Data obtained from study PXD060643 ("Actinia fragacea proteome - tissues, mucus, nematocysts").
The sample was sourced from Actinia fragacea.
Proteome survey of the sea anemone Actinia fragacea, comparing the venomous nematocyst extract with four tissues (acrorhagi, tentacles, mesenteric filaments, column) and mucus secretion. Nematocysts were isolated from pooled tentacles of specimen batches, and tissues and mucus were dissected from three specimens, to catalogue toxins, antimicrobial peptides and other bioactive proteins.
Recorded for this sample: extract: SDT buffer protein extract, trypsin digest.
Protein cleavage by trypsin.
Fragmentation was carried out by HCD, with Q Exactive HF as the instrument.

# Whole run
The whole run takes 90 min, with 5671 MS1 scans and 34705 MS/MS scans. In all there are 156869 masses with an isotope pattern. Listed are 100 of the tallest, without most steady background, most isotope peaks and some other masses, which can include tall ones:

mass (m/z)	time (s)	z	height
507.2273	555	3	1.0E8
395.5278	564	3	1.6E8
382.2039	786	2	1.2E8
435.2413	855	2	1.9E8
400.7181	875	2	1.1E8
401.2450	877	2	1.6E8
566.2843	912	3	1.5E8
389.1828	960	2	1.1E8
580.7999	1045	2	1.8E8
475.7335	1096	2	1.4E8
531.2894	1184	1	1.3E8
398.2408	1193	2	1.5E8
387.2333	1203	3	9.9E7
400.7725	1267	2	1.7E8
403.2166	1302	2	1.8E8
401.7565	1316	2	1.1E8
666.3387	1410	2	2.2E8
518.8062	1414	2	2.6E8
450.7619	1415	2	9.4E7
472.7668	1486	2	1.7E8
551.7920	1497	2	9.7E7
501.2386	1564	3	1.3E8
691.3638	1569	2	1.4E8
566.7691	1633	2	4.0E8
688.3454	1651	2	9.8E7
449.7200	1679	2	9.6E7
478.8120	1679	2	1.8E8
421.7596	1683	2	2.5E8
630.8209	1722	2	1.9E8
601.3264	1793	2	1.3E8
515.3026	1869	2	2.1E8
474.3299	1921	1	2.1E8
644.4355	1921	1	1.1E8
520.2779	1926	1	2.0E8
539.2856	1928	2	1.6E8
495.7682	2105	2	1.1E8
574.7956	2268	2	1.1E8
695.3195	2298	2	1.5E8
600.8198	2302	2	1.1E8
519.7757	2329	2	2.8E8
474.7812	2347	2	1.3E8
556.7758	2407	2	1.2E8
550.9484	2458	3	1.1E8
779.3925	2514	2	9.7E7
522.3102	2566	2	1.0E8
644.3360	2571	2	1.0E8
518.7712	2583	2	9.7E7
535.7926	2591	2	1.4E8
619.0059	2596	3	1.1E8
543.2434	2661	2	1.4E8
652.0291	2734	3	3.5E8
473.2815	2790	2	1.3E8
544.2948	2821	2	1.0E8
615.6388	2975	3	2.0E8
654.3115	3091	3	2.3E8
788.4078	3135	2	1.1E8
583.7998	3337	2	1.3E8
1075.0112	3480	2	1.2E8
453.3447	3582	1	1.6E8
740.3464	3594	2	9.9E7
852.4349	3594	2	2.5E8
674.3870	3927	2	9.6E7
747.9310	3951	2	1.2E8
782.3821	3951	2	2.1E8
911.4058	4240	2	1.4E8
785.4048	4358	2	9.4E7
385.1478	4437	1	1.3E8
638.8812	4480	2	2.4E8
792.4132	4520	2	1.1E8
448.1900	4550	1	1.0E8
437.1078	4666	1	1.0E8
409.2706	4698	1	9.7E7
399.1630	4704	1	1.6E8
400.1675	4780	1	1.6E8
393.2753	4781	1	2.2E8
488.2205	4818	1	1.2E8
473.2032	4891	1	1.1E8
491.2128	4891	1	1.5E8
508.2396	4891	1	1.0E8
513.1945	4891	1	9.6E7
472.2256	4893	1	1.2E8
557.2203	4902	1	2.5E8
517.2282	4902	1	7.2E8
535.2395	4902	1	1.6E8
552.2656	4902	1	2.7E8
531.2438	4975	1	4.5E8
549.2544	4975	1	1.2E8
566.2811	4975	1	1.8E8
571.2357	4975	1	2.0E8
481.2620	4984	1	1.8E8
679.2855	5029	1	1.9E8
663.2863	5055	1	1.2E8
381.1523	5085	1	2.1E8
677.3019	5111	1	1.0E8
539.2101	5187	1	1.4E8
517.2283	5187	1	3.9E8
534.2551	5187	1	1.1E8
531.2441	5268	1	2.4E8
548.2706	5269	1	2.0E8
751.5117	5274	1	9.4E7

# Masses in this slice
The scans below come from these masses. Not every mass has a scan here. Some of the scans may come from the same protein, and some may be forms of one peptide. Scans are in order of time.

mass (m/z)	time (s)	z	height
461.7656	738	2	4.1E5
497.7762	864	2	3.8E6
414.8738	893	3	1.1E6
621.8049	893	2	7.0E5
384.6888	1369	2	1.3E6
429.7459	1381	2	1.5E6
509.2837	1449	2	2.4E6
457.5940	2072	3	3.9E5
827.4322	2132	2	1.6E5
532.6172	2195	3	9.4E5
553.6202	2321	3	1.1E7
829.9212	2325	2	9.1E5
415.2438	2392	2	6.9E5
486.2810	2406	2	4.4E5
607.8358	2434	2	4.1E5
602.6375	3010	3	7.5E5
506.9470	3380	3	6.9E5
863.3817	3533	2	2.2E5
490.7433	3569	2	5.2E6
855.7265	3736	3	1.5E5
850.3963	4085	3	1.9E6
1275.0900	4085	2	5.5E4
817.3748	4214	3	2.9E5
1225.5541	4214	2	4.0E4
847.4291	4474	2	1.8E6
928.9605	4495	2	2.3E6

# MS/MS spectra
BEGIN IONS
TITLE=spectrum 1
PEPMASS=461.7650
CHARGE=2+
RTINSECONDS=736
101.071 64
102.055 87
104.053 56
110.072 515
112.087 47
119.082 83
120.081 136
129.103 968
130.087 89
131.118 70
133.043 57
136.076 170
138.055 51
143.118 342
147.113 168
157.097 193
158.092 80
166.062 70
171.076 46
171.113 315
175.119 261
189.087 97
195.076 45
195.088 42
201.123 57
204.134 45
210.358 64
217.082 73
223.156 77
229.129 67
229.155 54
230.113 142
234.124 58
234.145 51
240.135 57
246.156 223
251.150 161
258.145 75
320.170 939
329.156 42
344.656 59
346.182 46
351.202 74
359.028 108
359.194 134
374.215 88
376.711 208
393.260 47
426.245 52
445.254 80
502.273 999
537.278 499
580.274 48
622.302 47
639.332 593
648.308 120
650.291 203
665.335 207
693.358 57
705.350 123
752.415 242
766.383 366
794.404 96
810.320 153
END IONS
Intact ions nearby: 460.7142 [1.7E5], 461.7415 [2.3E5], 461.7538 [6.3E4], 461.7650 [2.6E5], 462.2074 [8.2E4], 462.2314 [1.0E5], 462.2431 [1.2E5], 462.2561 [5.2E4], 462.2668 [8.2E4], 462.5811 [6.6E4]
Leading candidate: AVLHGVNGR, probability 0.99
From: Metalloendopeptidase (LOC116290999, A0A6P8HE49, Actinia tenebrosa)
Explained peaks:
- y5, 502.273
- int(GV-CO), 129.103
- y6 2+, 320.170
- y6, 639.332
- imm(H), 110.072
- a2, 143.118
- b2, 171.113
- y1, 175.119
- y7, 752.415
- y7 2+, 376.711
- int(GV), 157.097
- int(LH), 251.150
- y1-NH3, 158.092
- y4, 445.254
- int(LH-CO), 223.156
- y8 2+, 426.245
- imm(R-NH3), 112.087
- y6-NH3, 622.302
- y3, 346.182
- y3-NH3, 329.156
- int(HG), 195.088

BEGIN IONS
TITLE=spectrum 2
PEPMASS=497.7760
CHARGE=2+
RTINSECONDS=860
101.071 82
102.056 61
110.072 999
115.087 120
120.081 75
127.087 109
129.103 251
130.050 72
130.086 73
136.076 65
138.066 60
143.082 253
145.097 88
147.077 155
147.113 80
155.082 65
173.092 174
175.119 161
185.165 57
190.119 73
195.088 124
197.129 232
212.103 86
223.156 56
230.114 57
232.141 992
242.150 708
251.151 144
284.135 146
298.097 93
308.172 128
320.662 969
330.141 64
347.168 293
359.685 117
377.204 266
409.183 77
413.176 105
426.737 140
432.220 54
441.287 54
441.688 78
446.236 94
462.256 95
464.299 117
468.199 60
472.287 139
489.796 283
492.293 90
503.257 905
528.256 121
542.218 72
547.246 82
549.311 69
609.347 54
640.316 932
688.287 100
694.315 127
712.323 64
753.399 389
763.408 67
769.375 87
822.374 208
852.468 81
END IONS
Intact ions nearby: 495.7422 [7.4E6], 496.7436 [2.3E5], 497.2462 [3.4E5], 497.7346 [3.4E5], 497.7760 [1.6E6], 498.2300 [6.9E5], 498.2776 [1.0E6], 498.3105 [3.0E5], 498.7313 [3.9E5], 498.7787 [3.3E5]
Leading candidate: AAVLHGVN[+0.9840]GR, probability 0.99
From: Metalloendopeptidase (LOC116290999, A0A6P8HE49, Actinia tenebrosa)
Explained peaks:
- imm(H), 110.072
- y2, 232.141
- y6 2+, 320.662
- y6, 640.316
- y5, 503.257
- b3, 242.150
- y7, 753.399
- y3, 347.168
- y7 2+, 377.204
- b2, 143.082
- y1, 175.119
- int(LH), 251.151
- y8 2+, 426.737
- int(LHG), 308.172
- int(HG), 195.088
- a2, 115.087
- a5, 464.299
- y9 2+, 462.256
- y4, 446.236
- b5, 492.293
- y8, 852.468
- int(HGVN[+0.9840]), 409.183
- b6, 549.311
- b8, 763.408
- y3-NH3, 330.141
- int(LH-CO), 223.156

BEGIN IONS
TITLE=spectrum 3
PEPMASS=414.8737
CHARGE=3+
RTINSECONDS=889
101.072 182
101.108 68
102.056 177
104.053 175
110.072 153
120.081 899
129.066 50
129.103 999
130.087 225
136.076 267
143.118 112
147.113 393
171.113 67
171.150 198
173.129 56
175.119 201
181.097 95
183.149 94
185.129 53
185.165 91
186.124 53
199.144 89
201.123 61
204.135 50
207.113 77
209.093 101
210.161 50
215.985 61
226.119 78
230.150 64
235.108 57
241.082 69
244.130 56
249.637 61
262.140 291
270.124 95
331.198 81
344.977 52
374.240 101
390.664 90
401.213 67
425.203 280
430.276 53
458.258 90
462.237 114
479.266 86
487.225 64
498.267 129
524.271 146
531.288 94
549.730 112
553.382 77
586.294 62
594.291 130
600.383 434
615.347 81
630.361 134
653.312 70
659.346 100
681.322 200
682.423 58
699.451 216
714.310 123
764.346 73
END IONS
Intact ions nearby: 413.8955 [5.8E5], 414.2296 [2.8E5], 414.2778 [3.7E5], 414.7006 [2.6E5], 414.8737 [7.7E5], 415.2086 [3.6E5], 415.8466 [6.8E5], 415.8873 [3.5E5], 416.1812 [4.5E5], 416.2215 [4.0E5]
Leading candidate: KTTMQEVYDK, probability 0.99
From: Rab GDP dissociation inhibitor (LOC116301660, A0A6P8IIN4, Actinia tenebrosa)
Explained peaks:
- y1-H2O, 129.103
- y1, 147.113
- y2, 262.140
- y3, 425.203
- imm(Y), 136.076
- y1-NH3, 130.087
- imm(Q), 101.072
- imm(E), 102.056
- imm(M), 104.053
- y4, 524.271
- b4, 462.237
- b3, 331.198
- y6-NH3, 764.346
- y5, 653.312
- a1, 101.108
- b2, 230.150
- y2-H2O, 244.130

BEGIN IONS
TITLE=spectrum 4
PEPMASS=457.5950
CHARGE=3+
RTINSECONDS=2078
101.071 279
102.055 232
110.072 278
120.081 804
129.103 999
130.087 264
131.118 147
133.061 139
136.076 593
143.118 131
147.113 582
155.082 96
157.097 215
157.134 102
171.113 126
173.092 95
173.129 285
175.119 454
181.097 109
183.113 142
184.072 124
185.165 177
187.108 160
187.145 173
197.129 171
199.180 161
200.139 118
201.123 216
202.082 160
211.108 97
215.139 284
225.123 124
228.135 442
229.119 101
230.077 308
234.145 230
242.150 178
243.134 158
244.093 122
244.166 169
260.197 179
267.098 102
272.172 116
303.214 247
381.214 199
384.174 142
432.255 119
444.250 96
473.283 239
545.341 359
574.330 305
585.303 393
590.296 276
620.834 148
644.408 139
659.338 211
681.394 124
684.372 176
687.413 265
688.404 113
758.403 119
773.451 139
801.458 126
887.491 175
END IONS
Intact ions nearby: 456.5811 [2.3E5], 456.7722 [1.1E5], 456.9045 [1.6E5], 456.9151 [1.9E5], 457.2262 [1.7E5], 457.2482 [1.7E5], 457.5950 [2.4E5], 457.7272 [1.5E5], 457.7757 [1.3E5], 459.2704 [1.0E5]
Leading candidate: IQELNEVLEKR, probability 0.99
From: Golgin subfamily B member 1-like isoform X1 (LOC116305012, A0A6P8IUF8, Actinia tenebrosa)
Explained peaks:
- y1, 175.119
- y4, 545.341
- imm(Q), 101.071
- y2, 303.214
- imm(E), 102.055
- b2, 242.150
- y7, 887.491
- y10-NH3 2+, 620.834
- y6, 773.451
- y5, 644.408
- b2-NH3, 225.123
- y3, 432.255
- y7 2+, 444.250

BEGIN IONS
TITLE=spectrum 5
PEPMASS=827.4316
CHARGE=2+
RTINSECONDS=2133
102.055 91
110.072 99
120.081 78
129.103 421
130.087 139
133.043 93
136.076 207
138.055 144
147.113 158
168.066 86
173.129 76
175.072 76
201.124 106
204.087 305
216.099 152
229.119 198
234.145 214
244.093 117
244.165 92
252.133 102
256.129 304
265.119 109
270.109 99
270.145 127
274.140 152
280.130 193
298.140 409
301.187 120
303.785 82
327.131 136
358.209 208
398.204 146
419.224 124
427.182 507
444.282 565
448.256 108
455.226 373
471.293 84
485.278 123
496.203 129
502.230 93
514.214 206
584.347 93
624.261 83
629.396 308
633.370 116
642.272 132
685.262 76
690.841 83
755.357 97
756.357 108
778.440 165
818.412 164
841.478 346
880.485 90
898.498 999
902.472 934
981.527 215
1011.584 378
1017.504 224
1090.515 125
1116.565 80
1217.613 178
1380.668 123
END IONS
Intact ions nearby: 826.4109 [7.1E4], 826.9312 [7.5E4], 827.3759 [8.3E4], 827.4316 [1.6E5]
Leading candidate: LSRQFSSTTQRQSK, probability 0.15; else LENKVKELGENHDK picked at isotope +1, probability 0.10; else anything else, probability 0.75
More than one peptide fits the precursor and some of the fragments.
Explained peaks, assuming the first:
- y1-H2O, 129.103
- y2, 234.145
- y1, 147.113
- y1-NH3, 130.087
- b4, 485.278
- b2, 201.124
- imm(F), 120.081
- a2, 173.129

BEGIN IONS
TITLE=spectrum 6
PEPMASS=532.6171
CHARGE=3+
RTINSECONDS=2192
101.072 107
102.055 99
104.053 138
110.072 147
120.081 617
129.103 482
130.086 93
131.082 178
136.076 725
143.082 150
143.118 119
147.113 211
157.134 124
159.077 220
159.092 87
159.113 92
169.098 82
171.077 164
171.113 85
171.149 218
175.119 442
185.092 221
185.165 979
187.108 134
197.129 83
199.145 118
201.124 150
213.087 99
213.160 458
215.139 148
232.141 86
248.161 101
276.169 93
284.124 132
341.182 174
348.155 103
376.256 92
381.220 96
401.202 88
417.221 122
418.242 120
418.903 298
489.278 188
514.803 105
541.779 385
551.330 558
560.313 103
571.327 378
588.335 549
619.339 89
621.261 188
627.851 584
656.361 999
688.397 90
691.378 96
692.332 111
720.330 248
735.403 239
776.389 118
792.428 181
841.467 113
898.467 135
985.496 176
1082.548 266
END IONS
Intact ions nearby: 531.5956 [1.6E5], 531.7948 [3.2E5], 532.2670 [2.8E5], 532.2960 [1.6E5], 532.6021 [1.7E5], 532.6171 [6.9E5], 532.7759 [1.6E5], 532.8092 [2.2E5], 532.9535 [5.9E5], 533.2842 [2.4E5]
Leading candidate: IVVSDPSYFPDKTK, probability 0.99
From: Rab GDP dissociation inhibitor (LOC116301660, A0A6P8IIN4, Actinia tenebrosa)
Explained peaks:
- a2, 185.165
- imm(Y), 136.076
- imm(F), 120.081
- y5, 588.335
- y1-H2O, 129.103
- b2, 213.160
- y9 2+, 541.779
- y9, 1082.548
- y6, 735.403
- y1, 147.113
- y8, 985.496
- int(PDK), 341.182
- y7, 898.467
- int(PSY), 348.155
- y2, 248.161
- y1-NH3, 130.086
- y3, 376.256
- int(VVSD), 401.202

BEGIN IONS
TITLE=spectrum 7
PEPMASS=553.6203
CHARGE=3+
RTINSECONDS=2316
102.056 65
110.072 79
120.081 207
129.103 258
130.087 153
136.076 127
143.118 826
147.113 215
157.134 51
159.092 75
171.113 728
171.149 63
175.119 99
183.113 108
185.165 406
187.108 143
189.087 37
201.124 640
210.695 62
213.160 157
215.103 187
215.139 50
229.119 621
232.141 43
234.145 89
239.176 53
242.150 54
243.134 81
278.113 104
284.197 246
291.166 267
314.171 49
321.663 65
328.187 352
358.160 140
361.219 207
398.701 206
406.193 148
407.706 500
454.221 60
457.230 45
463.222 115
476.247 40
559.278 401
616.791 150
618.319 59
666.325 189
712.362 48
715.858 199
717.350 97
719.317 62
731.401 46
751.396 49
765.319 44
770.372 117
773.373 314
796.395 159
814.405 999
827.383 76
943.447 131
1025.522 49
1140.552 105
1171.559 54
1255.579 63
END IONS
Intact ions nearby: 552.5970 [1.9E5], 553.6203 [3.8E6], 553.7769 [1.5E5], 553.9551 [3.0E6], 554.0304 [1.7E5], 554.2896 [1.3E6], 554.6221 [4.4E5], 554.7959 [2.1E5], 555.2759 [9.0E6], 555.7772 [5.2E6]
Leading candidate: IDVVDLREPTDDGSK, probability 0.90
From: Rab GDP dissociation inhibitor (LOC116301660, A0A6P8IIN4, Actinia tenebrosa)
Explained peaks:
- a2, 201.124
- b2, 229.119
- y10 2+, 559.278
- b3, 328.187
- y14 2+, 773.373
- y3, 291.166
- y1-H2O, 129.103
- y1, 147.113
- y13 2+, 715.858
- y12 2+, 666.325
- y1-NH3, 130.087
- y11 2+, 616.791
- y4, 406.193
- y2, 234.145
- imm(E), 102.056
- y7, 719.317
- b11-H2O 2+, 618.319
- int(DVV), 314.171

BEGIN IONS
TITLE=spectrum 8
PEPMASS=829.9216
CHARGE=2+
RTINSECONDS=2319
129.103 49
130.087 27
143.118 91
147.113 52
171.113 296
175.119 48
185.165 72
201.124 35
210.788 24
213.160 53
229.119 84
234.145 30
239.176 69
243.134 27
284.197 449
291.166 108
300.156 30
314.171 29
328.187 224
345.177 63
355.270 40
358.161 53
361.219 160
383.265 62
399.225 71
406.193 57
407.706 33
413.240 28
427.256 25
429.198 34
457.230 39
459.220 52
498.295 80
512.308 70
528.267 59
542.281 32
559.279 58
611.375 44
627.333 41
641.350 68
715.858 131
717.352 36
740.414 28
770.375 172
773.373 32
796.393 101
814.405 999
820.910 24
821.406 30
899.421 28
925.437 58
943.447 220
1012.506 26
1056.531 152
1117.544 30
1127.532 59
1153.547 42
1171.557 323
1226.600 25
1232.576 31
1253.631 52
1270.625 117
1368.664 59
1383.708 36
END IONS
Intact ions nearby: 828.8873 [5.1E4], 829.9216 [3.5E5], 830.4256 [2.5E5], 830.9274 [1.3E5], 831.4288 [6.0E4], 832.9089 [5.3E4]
Same neutral mass as scan 7, in a different charge state and at about the same time. Recurring here: that scan's b3, y1, y2, y3, y4, y10 2+, y13 2+ and y14 2+.
Leading candidate: IDVVDLREPTDDGSK, probability 0.99
From: Rab GDP dissociation inhibitor (LOC116301660, A0A6P8IIN4, Actinia tenebrosa)
Explained peaks:
- b3, 328.187
- y13 2+, 715.858
- y3, 291.166
- b2, 229.119
- b12, 1368.664
- y10 2+, 559.279
- y4, 406.193
- b11, 1253.631
- y1, 147.113
- y1-H2O, 129.103
- a2, 201.124
- int(DVVD), 429.198
- b5, 542.281
- y14 2+, 773.373
- y11, 1232.576
- y10, 1117.544
- precursor-NH3 2+, 821.406
- y2, 234.145
- int(DVV), 314.171
- y1-NH3, 130.087
- b4, 427.256
- precursor-H2O 2+, 820.910

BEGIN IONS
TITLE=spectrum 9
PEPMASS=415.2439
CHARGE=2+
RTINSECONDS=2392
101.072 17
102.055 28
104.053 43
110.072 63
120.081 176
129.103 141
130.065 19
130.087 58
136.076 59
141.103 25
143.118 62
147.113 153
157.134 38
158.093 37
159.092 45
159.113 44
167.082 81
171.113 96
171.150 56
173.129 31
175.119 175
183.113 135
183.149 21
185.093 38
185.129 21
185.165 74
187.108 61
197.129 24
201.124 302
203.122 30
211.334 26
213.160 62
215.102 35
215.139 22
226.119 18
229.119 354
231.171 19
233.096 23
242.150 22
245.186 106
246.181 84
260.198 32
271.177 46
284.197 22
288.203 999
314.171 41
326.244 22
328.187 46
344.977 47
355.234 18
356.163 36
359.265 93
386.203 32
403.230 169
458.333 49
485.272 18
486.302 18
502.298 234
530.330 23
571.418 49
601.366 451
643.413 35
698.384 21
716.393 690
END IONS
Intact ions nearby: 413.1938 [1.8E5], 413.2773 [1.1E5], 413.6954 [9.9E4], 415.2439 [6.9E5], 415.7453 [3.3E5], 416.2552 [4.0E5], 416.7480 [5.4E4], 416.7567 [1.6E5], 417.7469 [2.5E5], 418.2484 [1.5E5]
Relative to scan 8, the neutral mass is about 829.36 Da lighter. The peaks in common include that scan's b2 and b3. Moved by the same mass: that scan's y11 to 403.230 (y3 here).
Leading candidate: IDVVDLR, probability 0.99
From: Rab GDP dissociation inhibitor (LOC116301660, A0A6P8IIN4, Actinia tenebrosa)
Explained peaks:
- y2, 288.203
- y6, 716.393
- y5, 601.366
- b2, 229.119
- a2, 201.124
- y4, 502.298
- y1, 175.119
- y3, 403.230
- int(DV-CO), 187.108
- y2-NH3, 271.177
- b3, 328.187
- int(DVV), 314.171
- y1-NH3, 158.093
- int(DV), 215.102
- y3-NH3, 386.203
- y6-H2O, 698.384
- y4-NH3, 485.272

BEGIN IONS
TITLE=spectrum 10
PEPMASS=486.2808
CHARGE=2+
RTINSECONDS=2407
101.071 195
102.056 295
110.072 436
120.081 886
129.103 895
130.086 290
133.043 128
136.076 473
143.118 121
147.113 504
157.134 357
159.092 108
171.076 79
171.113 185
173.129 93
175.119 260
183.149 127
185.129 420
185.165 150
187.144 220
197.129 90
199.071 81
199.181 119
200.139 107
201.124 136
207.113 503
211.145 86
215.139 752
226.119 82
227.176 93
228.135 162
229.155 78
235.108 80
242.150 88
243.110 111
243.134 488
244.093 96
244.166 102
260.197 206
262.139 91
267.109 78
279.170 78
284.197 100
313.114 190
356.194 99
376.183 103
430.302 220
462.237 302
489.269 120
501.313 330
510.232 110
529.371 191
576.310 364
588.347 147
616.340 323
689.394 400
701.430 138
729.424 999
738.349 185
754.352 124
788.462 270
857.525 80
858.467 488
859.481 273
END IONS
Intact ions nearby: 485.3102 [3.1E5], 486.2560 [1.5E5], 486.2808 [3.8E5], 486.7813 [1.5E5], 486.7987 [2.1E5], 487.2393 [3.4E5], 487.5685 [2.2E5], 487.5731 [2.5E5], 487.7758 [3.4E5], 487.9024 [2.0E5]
Leading candidate: IELDQVVR, probability 0.85; else anything else, probability 0.15
From: Golgin subfamily B member 1-like isoform X1 (LOC116305012, A0A6P8IUF8, Actinia tenebrosa)
Explained peaks:
- y6, 729.424
- a2, 215.139
- y7, 858.467
- b2, 243.134
- y4, 501.313
- y5, 616.340
- imm(E), 102.056
- y1, 175.119
- imm(Q), 101.071

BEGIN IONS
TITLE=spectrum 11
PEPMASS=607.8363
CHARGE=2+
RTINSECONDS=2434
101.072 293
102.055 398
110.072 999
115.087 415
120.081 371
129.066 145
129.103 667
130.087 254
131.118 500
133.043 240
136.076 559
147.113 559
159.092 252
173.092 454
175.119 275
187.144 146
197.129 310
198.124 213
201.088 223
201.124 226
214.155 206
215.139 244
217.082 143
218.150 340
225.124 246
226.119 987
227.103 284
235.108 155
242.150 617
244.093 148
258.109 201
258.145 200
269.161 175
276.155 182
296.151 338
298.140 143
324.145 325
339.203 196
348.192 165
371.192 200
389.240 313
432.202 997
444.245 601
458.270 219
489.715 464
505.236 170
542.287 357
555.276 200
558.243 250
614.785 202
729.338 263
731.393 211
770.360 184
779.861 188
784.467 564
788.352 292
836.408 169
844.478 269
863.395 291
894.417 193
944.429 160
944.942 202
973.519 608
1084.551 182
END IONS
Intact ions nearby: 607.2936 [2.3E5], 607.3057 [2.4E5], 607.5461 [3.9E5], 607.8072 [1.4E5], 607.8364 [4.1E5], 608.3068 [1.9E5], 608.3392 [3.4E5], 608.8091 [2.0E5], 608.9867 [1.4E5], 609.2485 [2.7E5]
Against scan 4, this peptide measures about 156.11 Da lighter. Recurring here: scan 4's b2. Shifted by that mass: that scan's y2 to 147.113 (y1 here), y3 to 276.155 (y2 here), y4 to 389.240 (y3 here), y7 to 731.393 (y6 here).
Leading candidate: IQELNEVLEK, probability 0.99
From: Golgin subfamily B member 1-like isoform X1 (LOC116305012, A0A6P8IUF8, Actinia tenebrosa)
Explained peaks:
- y1-H2O, 129.103
- b2, 242.150
- y8, 973.519
- y1, 147.113
- imm(E), 102.055
- y9-H2O 2+, 542.287
- y3, 389.240
- imm(Q), 101.072
- y7, 844.478
- y1-NH3, 130.087
- b2-NH3, 225.124
- y6, 731.393
- a2, 214.155
- y2-H2O, 258.145
- b3, 371.192
- y9-NH3, 1084.551
- y2, 276.155

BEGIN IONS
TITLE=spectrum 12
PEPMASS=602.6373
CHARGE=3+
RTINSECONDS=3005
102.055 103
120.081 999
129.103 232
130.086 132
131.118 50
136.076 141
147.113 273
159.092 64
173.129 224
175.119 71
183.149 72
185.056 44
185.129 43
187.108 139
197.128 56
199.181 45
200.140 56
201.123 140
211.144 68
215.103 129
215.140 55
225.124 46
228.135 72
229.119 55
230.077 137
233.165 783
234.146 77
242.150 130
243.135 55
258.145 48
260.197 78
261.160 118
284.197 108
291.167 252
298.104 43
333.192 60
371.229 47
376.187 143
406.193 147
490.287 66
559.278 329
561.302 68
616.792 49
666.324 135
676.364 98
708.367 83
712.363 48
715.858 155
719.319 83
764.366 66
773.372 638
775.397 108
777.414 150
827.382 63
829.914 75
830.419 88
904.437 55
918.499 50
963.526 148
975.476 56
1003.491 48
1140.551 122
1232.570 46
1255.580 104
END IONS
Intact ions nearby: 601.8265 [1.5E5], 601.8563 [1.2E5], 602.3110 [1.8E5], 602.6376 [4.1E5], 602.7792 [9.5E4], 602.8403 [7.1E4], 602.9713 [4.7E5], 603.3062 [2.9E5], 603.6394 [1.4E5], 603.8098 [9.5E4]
Compared with scan 7, the neutral mass is about 147.05 Da heavier. Shared peaks include that scan's y3, y4, y7, y10 2+, y11 2+, y12 2+, y13 2+ and y14 2+.
Leading candidate: FIDVVDLREPTDDGSK, probability 0.99
From: Rab GDP dissociation inhibitor (LOC116301660, A0A6P8IIN4, Actinia tenebrosa)
Explained peaks:
- imm(F), 120.081
- a2, 233.165
- y14 2+, 773.372
- y10 2+, 559.278
- y1, 147.113
- y3, 291.167
- y1-H2O, 129.103
- y13 2+, 715.858
- y4, 406.193
- b3, 376.187
- int(ID-CO), 201.123
- int(DV-CO), 187.108
- y12 2+, 666.324
- y1-NH3, 130.086
- int(DV), 215.103
- b2, 261.160
- imm(E), 102.055
- y15 2+ 13C, 830.419
- y7, 719.319
- y2, 234.146
- y15 2+, 829.914
- y14-H2O 2+, 764.366
- int(ID), 229.119
- y11 2+, 616.792
- y11, 1232.570

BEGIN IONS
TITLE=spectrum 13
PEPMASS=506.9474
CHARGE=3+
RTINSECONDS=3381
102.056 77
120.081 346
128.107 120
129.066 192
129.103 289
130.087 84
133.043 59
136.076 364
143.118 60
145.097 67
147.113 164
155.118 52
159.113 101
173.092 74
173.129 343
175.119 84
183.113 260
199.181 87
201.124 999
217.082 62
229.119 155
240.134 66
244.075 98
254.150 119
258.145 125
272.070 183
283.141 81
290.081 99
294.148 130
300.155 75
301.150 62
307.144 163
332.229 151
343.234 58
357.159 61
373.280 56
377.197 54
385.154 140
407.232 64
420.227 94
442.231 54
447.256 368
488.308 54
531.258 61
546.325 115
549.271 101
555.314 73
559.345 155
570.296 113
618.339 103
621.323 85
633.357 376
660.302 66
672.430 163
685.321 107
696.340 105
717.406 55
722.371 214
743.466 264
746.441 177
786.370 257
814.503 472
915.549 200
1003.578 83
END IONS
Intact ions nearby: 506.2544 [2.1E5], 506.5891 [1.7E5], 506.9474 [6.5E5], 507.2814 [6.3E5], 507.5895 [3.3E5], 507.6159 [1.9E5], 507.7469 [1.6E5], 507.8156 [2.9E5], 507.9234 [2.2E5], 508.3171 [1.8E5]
Leading candidate: EC[+57.0215]ILSGLLSVN[+0.9840]GKK, probability 0.98
From: Rab GDP dissociation inhibitor (LOC116301660, A0A6P8IIN4, Actinia tenebrosa)
Explained peaks:
- y6, 633.357
- y4, 447.256
- y1-H2O, 129.103
- b2-H2O, 272.070
- y7, 746.441
- y1, 147.113
- y3, 332.229
- b3-H2O, 385.154
- int(LSG), 258.145
- y5, 546.325
- b2, 290.081
- y1-NH3, 130.087
- y10, 1003.578
- a1, 102.056
- int(LSG-H2O), 240.134
- b6, 660.302
- int(N[+0.9840]GK), 301.150
- imm(C(cam)), 133.043

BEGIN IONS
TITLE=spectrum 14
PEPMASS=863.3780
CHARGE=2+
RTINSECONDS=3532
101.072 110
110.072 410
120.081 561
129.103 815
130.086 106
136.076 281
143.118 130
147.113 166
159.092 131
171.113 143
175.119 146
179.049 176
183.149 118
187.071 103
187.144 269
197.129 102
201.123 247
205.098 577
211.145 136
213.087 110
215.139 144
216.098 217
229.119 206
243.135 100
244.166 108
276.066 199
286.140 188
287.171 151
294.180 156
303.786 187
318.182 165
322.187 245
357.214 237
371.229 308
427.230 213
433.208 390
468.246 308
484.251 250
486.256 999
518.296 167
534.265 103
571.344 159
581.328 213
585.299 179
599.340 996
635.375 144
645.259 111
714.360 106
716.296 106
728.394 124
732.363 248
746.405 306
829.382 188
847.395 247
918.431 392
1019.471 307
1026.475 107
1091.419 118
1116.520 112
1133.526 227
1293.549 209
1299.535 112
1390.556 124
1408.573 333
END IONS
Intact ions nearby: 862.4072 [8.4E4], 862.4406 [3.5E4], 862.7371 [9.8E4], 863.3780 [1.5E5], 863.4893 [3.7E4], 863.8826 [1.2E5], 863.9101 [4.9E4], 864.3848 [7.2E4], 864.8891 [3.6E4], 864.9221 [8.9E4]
Leading candidate: FGLDC[+57.0215]NTADFTGHSLA, probability 0.99
From: Rab GDP dissociation inhibitor (LOC116301660, A0A6P8IIN4, Actinia tenebrosa)
Explained peaks:
- b2, 205.098
- imm(F), 120.081
- imm(H), 110.072
- y9, 918.431
- b4, 433.208
- y13, 1408.573
- y10, 1019.471
- y5, 484.251
- y7, 732.363
- y8, 847.395
- y11, 1133.526
- y4, 427.230
- y12, 1293.549
- int(GLD), 286.140
- y8-H2O, 829.382
- y6, 585.299
- b3, 318.182
- y13-H2O, 1390.556
- b12, 1299.535
- y7-H2O, 714.360

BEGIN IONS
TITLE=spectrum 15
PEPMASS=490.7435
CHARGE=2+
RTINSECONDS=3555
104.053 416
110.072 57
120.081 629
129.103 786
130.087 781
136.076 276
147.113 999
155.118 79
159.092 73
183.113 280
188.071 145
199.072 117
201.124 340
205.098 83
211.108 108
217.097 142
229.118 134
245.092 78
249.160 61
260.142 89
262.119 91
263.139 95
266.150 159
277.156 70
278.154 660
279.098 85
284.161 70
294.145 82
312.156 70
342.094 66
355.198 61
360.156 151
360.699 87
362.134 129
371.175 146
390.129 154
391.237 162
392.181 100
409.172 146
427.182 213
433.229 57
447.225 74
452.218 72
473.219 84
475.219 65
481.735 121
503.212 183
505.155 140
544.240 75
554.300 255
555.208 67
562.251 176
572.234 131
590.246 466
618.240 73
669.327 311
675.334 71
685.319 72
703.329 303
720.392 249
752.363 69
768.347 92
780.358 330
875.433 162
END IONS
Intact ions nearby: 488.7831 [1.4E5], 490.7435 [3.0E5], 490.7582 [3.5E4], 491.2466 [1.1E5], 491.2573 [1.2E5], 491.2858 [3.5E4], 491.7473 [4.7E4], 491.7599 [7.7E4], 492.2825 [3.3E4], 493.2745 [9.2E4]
Leading candidate: DLMLETMK, probability 0.60; else anything else, probability 0.40
From: Golgin subfamily B member 1-like isoform X1 (LOC116305012, A0A6P8IUF8, Actinia tenebrosa), if the peptide is right
Explained peaks:
- y1, 147.113
- y1-H2O, 129.103
- y1-NH3, 130.087
- y2, 278.154
- imm(M), 104.053
- a2, 201.124
- b6, 703.329
- b3, 360.156
- b2, 229.118
- precursor-H2O 2+, 481.735
- b2-H2O, 211.108
- y2-H2O, 260.142
- b6-H2O, 685.319
- a6, 675.334
- y6, 752.363
- int(MLET), 475.219
- y7 2+, 433.229

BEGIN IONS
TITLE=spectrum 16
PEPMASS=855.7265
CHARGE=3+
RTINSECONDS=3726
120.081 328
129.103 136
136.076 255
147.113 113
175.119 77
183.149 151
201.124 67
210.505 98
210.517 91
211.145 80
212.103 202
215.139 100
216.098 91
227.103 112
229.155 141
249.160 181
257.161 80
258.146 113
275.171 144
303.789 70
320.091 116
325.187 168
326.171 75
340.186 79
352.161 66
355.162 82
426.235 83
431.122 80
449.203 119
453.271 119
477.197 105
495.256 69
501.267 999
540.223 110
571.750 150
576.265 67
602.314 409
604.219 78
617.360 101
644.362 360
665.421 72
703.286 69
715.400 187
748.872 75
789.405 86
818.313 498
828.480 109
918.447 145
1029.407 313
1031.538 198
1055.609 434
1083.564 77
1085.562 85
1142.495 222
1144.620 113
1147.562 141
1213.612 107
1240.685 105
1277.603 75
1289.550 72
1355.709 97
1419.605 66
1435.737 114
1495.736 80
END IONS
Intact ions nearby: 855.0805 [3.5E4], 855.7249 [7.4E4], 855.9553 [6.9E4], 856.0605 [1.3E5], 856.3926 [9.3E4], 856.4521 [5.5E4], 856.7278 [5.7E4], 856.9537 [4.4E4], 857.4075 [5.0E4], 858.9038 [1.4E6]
Leading candidate: VDHGMYDPNLFEGDM[+15.9949]LLTPEQK, probability 0.99
From: Metalloendopeptidase (LOC116290999, A0A6P8HE49, Actinia tenebrosa)
Explained peaks:
- y4, 501.267
- b7, 818.313
- y5, 602.314
- imm(F), 120.081
- b9, 1029.407
- imm(Y), 136.076
- b10, 1142.495
- int(PN), 212.103
- y6, 715.400
- int(PNL), 325.187
- b10 2+, 571.750
- y2, 275.171
- y10, 1147.562
- y1-H2O, 129.103
- int(GDM[+15.9949]), 320.091
- y2-NH3, 258.146
- y1, 147.113
- int(PE), 227.103
- b5, 540.223
- y7, 828.480
- int(LT), 215.139
- int(PEQ), 355.162
- y2-H2O, 257.161
- y10-CH4SO, 1083.564
- b11, 1289.550
- b6, 703.286
- b3, 352.161

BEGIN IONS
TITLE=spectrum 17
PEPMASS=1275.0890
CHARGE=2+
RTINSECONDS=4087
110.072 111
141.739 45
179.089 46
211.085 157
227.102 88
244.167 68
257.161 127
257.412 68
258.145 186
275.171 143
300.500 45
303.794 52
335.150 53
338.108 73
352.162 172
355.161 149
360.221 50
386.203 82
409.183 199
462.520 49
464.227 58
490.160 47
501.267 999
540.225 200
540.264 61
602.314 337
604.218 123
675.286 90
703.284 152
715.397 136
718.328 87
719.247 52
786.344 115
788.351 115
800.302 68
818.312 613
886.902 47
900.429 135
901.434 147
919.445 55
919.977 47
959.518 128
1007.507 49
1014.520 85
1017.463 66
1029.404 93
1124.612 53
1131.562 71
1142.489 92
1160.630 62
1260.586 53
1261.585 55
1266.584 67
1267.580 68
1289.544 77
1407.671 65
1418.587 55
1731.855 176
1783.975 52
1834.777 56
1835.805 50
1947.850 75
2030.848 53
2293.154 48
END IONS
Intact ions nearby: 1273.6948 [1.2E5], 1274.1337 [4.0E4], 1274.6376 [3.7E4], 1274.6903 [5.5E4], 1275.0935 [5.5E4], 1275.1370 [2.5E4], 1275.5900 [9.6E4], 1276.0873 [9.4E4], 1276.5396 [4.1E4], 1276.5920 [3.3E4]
Against scan 16, this peptide measures about 15.99 Da lighter. Recurring here: scan 16's b7, b9, b10, b11, y2, y4, y5 and y6. Moved by the same mass: scan 16's y10 to 1131.562.
Leading candidate: VDHGMYDPNLFEGDMLLTPEQK, probability 0.99
From: Metalloendopeptidase (LOC116290999, A0A6P8HE49, Actinia tenebrosa)
Explained peaks:
- y4, 501.267
- b7, 818.312
- y5, 602.314
- b5, 540.225
- b4, 409.183
- y2-NH3, 258.145
- y15, 1731.855
- b3, 352.162
- b6, 703.284
- int(PEQ), 355.161
- y2, 275.171
- y6, 715.397
- y8, 959.518
- y2-H2O, 257.161
- imm(H), 110.072
- b9, 1029.404
- b10, 1142.489
- a6, 675.286
- int(PE), 227.102
- y3-H2O, 386.203
- b11, 1289.544
- b17, 1947.850
- y10, 1131.562
- b7-H2O, 800.302
- precursor-NH3 2+, 1266.584
- y12, 1407.671
- b16, 1834.777
- b12, 1418.587

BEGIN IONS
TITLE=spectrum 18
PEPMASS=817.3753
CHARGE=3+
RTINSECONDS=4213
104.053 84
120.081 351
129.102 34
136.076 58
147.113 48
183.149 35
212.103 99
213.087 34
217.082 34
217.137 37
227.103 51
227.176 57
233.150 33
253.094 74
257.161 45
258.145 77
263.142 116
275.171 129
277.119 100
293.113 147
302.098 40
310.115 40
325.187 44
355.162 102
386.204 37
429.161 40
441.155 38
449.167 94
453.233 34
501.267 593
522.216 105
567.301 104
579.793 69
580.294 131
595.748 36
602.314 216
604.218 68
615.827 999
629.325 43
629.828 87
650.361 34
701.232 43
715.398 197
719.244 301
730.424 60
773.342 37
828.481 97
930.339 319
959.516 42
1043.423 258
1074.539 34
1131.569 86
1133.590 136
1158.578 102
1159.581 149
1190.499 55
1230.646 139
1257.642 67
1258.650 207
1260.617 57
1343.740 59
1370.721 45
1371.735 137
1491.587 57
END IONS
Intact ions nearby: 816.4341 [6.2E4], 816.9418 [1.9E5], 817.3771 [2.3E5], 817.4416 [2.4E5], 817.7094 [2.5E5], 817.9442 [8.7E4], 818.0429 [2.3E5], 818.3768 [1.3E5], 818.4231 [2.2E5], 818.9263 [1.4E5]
Relative to scan 17, the neutral mass is about 99.06 Da lighter. The peaks in common include that scan's y2, y4, y5, y6, y8 and y10. Shifted by that mass: that scan's b4 to 310.115 (b3 here), b5 to 441.155 (b4 here), b6 to 604.218 (b5 here), b7 to 719.244 (b6 here), b9 to 930.339 (b8 here).
Leading candidate: DHGMYDPNLFEGDMLLTPEQK, probability 0.99
From: Metalloendopeptidase (LOC116290999, A0A6P8HE49, Actinia tenebrosa)
Explained peaks:
- y4, 501.267
- imm(F), 120.081
- b8, 930.339
- b6, 719.244
- b9, 1043.423
- y5, 602.314
- y6, 715.398
- y2, 275.171
- b9 2+, 522.216
- int(PEQ), 355.162
- int(FE), 277.119
- int(PN), 212.103
- y7, 828.481
- int(FEGD), 449.167
- y10, 1131.569
- imm(M), 104.053
- y2-NH3, 258.145
- b2, 253.094
- b5, 604.218
- imm(Y), 136.076
- b13, 1491.587
- y11, 1260.617
- int(LL), 227.176
- b10, 1190.499
- int(PE), 227.103
- y1, 147.113
- y2-H2O, 257.161
- int(PNL), 325.187
- b6-H2O, 701.232
- y8, 959.516
- int(EGD), 302.098
- b3, 310.115
- b4, 441.155
- y3-H2O, 386.204
- b10 2+, 595.748
- int(DP), 213.087
- y1-H2O, 129.102
- y9, 1074.539

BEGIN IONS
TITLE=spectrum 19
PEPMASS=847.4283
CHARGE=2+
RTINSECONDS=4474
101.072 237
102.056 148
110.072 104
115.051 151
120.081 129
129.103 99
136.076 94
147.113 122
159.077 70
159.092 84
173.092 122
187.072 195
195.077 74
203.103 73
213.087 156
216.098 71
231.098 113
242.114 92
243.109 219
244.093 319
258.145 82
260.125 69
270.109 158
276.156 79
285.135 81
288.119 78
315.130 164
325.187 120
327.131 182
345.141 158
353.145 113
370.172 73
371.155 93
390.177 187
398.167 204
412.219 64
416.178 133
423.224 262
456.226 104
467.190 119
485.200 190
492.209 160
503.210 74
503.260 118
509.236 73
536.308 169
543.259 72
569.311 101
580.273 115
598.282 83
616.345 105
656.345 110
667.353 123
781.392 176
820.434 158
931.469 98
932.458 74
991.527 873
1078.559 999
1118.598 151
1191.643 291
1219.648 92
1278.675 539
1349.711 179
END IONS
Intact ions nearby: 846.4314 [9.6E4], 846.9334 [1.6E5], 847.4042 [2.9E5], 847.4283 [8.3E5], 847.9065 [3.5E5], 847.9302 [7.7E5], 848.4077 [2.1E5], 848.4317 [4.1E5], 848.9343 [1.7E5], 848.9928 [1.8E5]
Leading candidate: GGETASLSPLNMLFEK, probability 0.99
From: Rab GDP dissociation inhibitor (LOC116301660, A0A6P8IIN4, Actinia tenebrosa)
Explained peaks:
- y9, 1078.559
- y8, 991.527
- y11, 1278.675
- b3, 244.093
- y10, 1191.643
- y3, 423.224
- b5-H2O, 398.167
- int(GE), 187.072
- b6-H2O, 485.200
- b4-H2O, 327.131
- y12, 1349.711
- y6, 781.392
- y4, 536.308
- int(GET-H2O), 270.109
- b4, 345.141
- int(ET-H2O), 213.087
- b2, 115.051
- imm(E), 102.056
- b5, 416.178
- imm(F), 120.081
- y5, 667.353
- int(TA), 173.092
- y1, 147.113
- int(PLN), 325.187
- int(ET), 231.098
- int(PLNM), 456.226
- int(PLNML), 569.311
- y1-H2O, 129.103
- int(TAS-H2O), 242.114
- b7-H2O, 598.282
- y2-H2O, 258.145
- y2, 276.156
- int(GET), 288.119
- b6, 503.210
- int(ET-CO), 203.103
- a3, 216.098
- int(AS), 159.077
- int(TAS), 260.125
- int(SPLN), 412.219

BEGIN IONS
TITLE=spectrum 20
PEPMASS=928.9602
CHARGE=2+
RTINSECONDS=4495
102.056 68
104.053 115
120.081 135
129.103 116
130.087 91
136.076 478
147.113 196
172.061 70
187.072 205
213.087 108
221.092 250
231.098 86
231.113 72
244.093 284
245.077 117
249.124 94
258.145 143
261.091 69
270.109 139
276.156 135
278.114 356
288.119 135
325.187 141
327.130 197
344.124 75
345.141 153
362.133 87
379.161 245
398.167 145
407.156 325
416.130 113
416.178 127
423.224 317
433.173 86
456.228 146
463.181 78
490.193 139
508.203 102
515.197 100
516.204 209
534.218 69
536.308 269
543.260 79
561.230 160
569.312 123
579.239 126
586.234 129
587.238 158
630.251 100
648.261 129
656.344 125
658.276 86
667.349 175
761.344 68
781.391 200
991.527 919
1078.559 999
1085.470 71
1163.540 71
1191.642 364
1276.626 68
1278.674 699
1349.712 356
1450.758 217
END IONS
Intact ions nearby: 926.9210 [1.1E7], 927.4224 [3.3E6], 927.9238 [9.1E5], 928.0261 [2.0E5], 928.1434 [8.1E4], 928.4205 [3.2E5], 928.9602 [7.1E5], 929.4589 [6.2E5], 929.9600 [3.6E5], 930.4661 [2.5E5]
Relative to scan 19, this peptide measures about 163.06 Da heavier. Shared peaks include that scan's y4, y5, y6, y8, y9, y10, y11 and y12. Moved by the same mass: that scan's b2 to 278.114 (b3 here), b3 to 407.156 (b4 here), b4 to 508.203 (b5 here), b5 to 579.239 (b6 here).
Leading candidate: YGGETASLSPLNMLFEK, probability 0.99
From: Rab GDP dissociation inhibitor (LOC116301660, A0A6P8IIN4, Actinia tenebrosa)
Explained peaks:
- y9, 1078.559
- y8, 991.527
- y11, 1278.674
- imm(Y), 136.076
- y10, 1191.642
- y12, 1349.712
- b3, 278.114
- b4, 407.156
- y3, 423.224
- int(GGE), 244.093
- y4, 536.308
- b2, 221.092
- a4, 379.161
- y13, 1450.758
- int(GE), 187.072
- y6, 781.391
- y1, 147.113
- y5, 667.349
- b6-H2O, 561.230
- int(GGET), 345.141
- int(PLNM), 456.228
- y2-H2O, 258.145
- int(PLN), 325.187
- int(GET-H2O), 270.109
- b5-H2O, 490.193
- imm(F), 120.081
- y2, 276.156
- int(GET), 288.119
- b7-H2O, 648.261
- b6, 579.239
- int(PLNML), 569.312
- y1-H2O, 129.103
- imm(M), 104.053
- int(ET-H2O), 213.087
- b5, 508.203
- y1-NH3, 130.087
- int(ET), 231.098
- imm(E), 102.056
- b8-H2O, 761.344

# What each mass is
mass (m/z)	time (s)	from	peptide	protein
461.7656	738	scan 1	AVLHGVNGR	Metalloendopeptidase (A0A6P8HE49)
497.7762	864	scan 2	AAVLHGVN[+0.9840]GR	Metalloendopeptidase (A0A6P8HE49)
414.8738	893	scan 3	KTTMQEVYDK	Rab GDP dissociation inhibitor (A0A6P8IIN4)
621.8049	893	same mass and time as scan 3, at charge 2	KTTMQEVYDK	Rab GDP dissociation inhibitor (A0A6P8IIN4)
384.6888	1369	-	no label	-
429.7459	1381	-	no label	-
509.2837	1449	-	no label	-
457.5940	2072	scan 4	IQELNEVLEKR	Golgin subfamily B member 1-like isoform X1 (A0A6P8IUF8)
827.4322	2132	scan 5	LSRQFSSTTQRQSK (only a guess)	-
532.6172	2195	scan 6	IVVSDPSYFPDKTK	Rab GDP dissociation inhibitor (A0A6P8IIN4)
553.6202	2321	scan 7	IDVVDLREPTDDGSK	Rab GDP dissociation inhibitor (A0A6P8IIN4)
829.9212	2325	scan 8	IDVVDLREPTDDGSK	Rab GDP dissociation inhibitor (A0A6P8IIN4)
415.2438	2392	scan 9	IDVVDLR	Rab GDP dissociation inhibitor (A0A6P8IIN4)
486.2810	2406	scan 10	IELDQVVR	Golgin subfamily B member 1-like isoform X1 (A0A6P8IUF8)
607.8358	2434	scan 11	IQELNEVLEK	Golgin subfamily B member 1-like isoform X1 (A0A6P8IUF8)
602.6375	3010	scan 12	FIDVVDLREPTDDGSK	Rab GDP dissociation inhibitor (A0A6P8IIN4)
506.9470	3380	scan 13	EC[+57.0215]ILSGLLSVN[+0.9840]GKK	Rab GDP dissociation inhibitor (A0A6P8IIN4)
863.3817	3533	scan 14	FGLDC[+57.0215]NTADFTGHSLA	Rab GDP dissociation inhibitor (A0A6P8IIN4)
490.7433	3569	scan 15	DLMLETMK (uncertain)	Golgin subfamily B member 1-like isoform X1 (A0A6P8IUF8), if the peptide is right
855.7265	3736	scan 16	VDHGMYDPNLFEGDM[+15.9949]LLTPEQK	Metalloendopeptidase (A0A6P8HE49)
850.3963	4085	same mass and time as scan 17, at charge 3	VDHGMYDPNLFEGDMLLTPEQK	Metalloendopeptidase (A0A6P8HE49)
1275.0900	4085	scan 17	VDHGMYDPNLFEGDMLLTPEQK	Metalloendopeptidase (A0A6P8HE49)
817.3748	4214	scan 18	DHGMYDPNLFEGDMLLTPEQK	Metalloendopeptidase (A0A6P8HE49)
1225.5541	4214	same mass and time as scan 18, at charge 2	DHGMYDPNLFEGDMLLTPEQK	Metalloendopeptidase (A0A6P8HE49)
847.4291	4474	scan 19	GGETASLSPLNMLFEK	Rab GDP dissociation inhibitor (A0A6P8IIN4)
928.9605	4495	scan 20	YGGETASLSPLNMLFEK	Rab GDP dissociation inhibitor (A0A6P8IIN4)

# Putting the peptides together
- Scans 1, 2, 16, 17 and 18: 4 peptides of Metalloendopeptidase (LOC116290999, A0A6P8HE49, Actinia tenebrosa). These scans cover residues 16-47 of its 347 residues.
- Scans 3, 6, 7, 8, 9, 12, 13, 14, 19 and 20: 9 peptides of Rab GDP dissociation inhibitor (LOC116301660, A0A6P8IIN4, Actinia tenebrosa). These scans cover residues 16-29, 39-55, 164-189, 279-292 and 380-395 of its 442 residues.
- Scans 4, 10 and 11: 3 peptides of Golgin subfamily B member 1-like isoform X1 (LOC116305012, A0A6P8IUF8, Actinia tenebrosa). These scans cover residues 1734-1744 and 4092-4099 of its 5501 residues. Scan 15 may belong here too.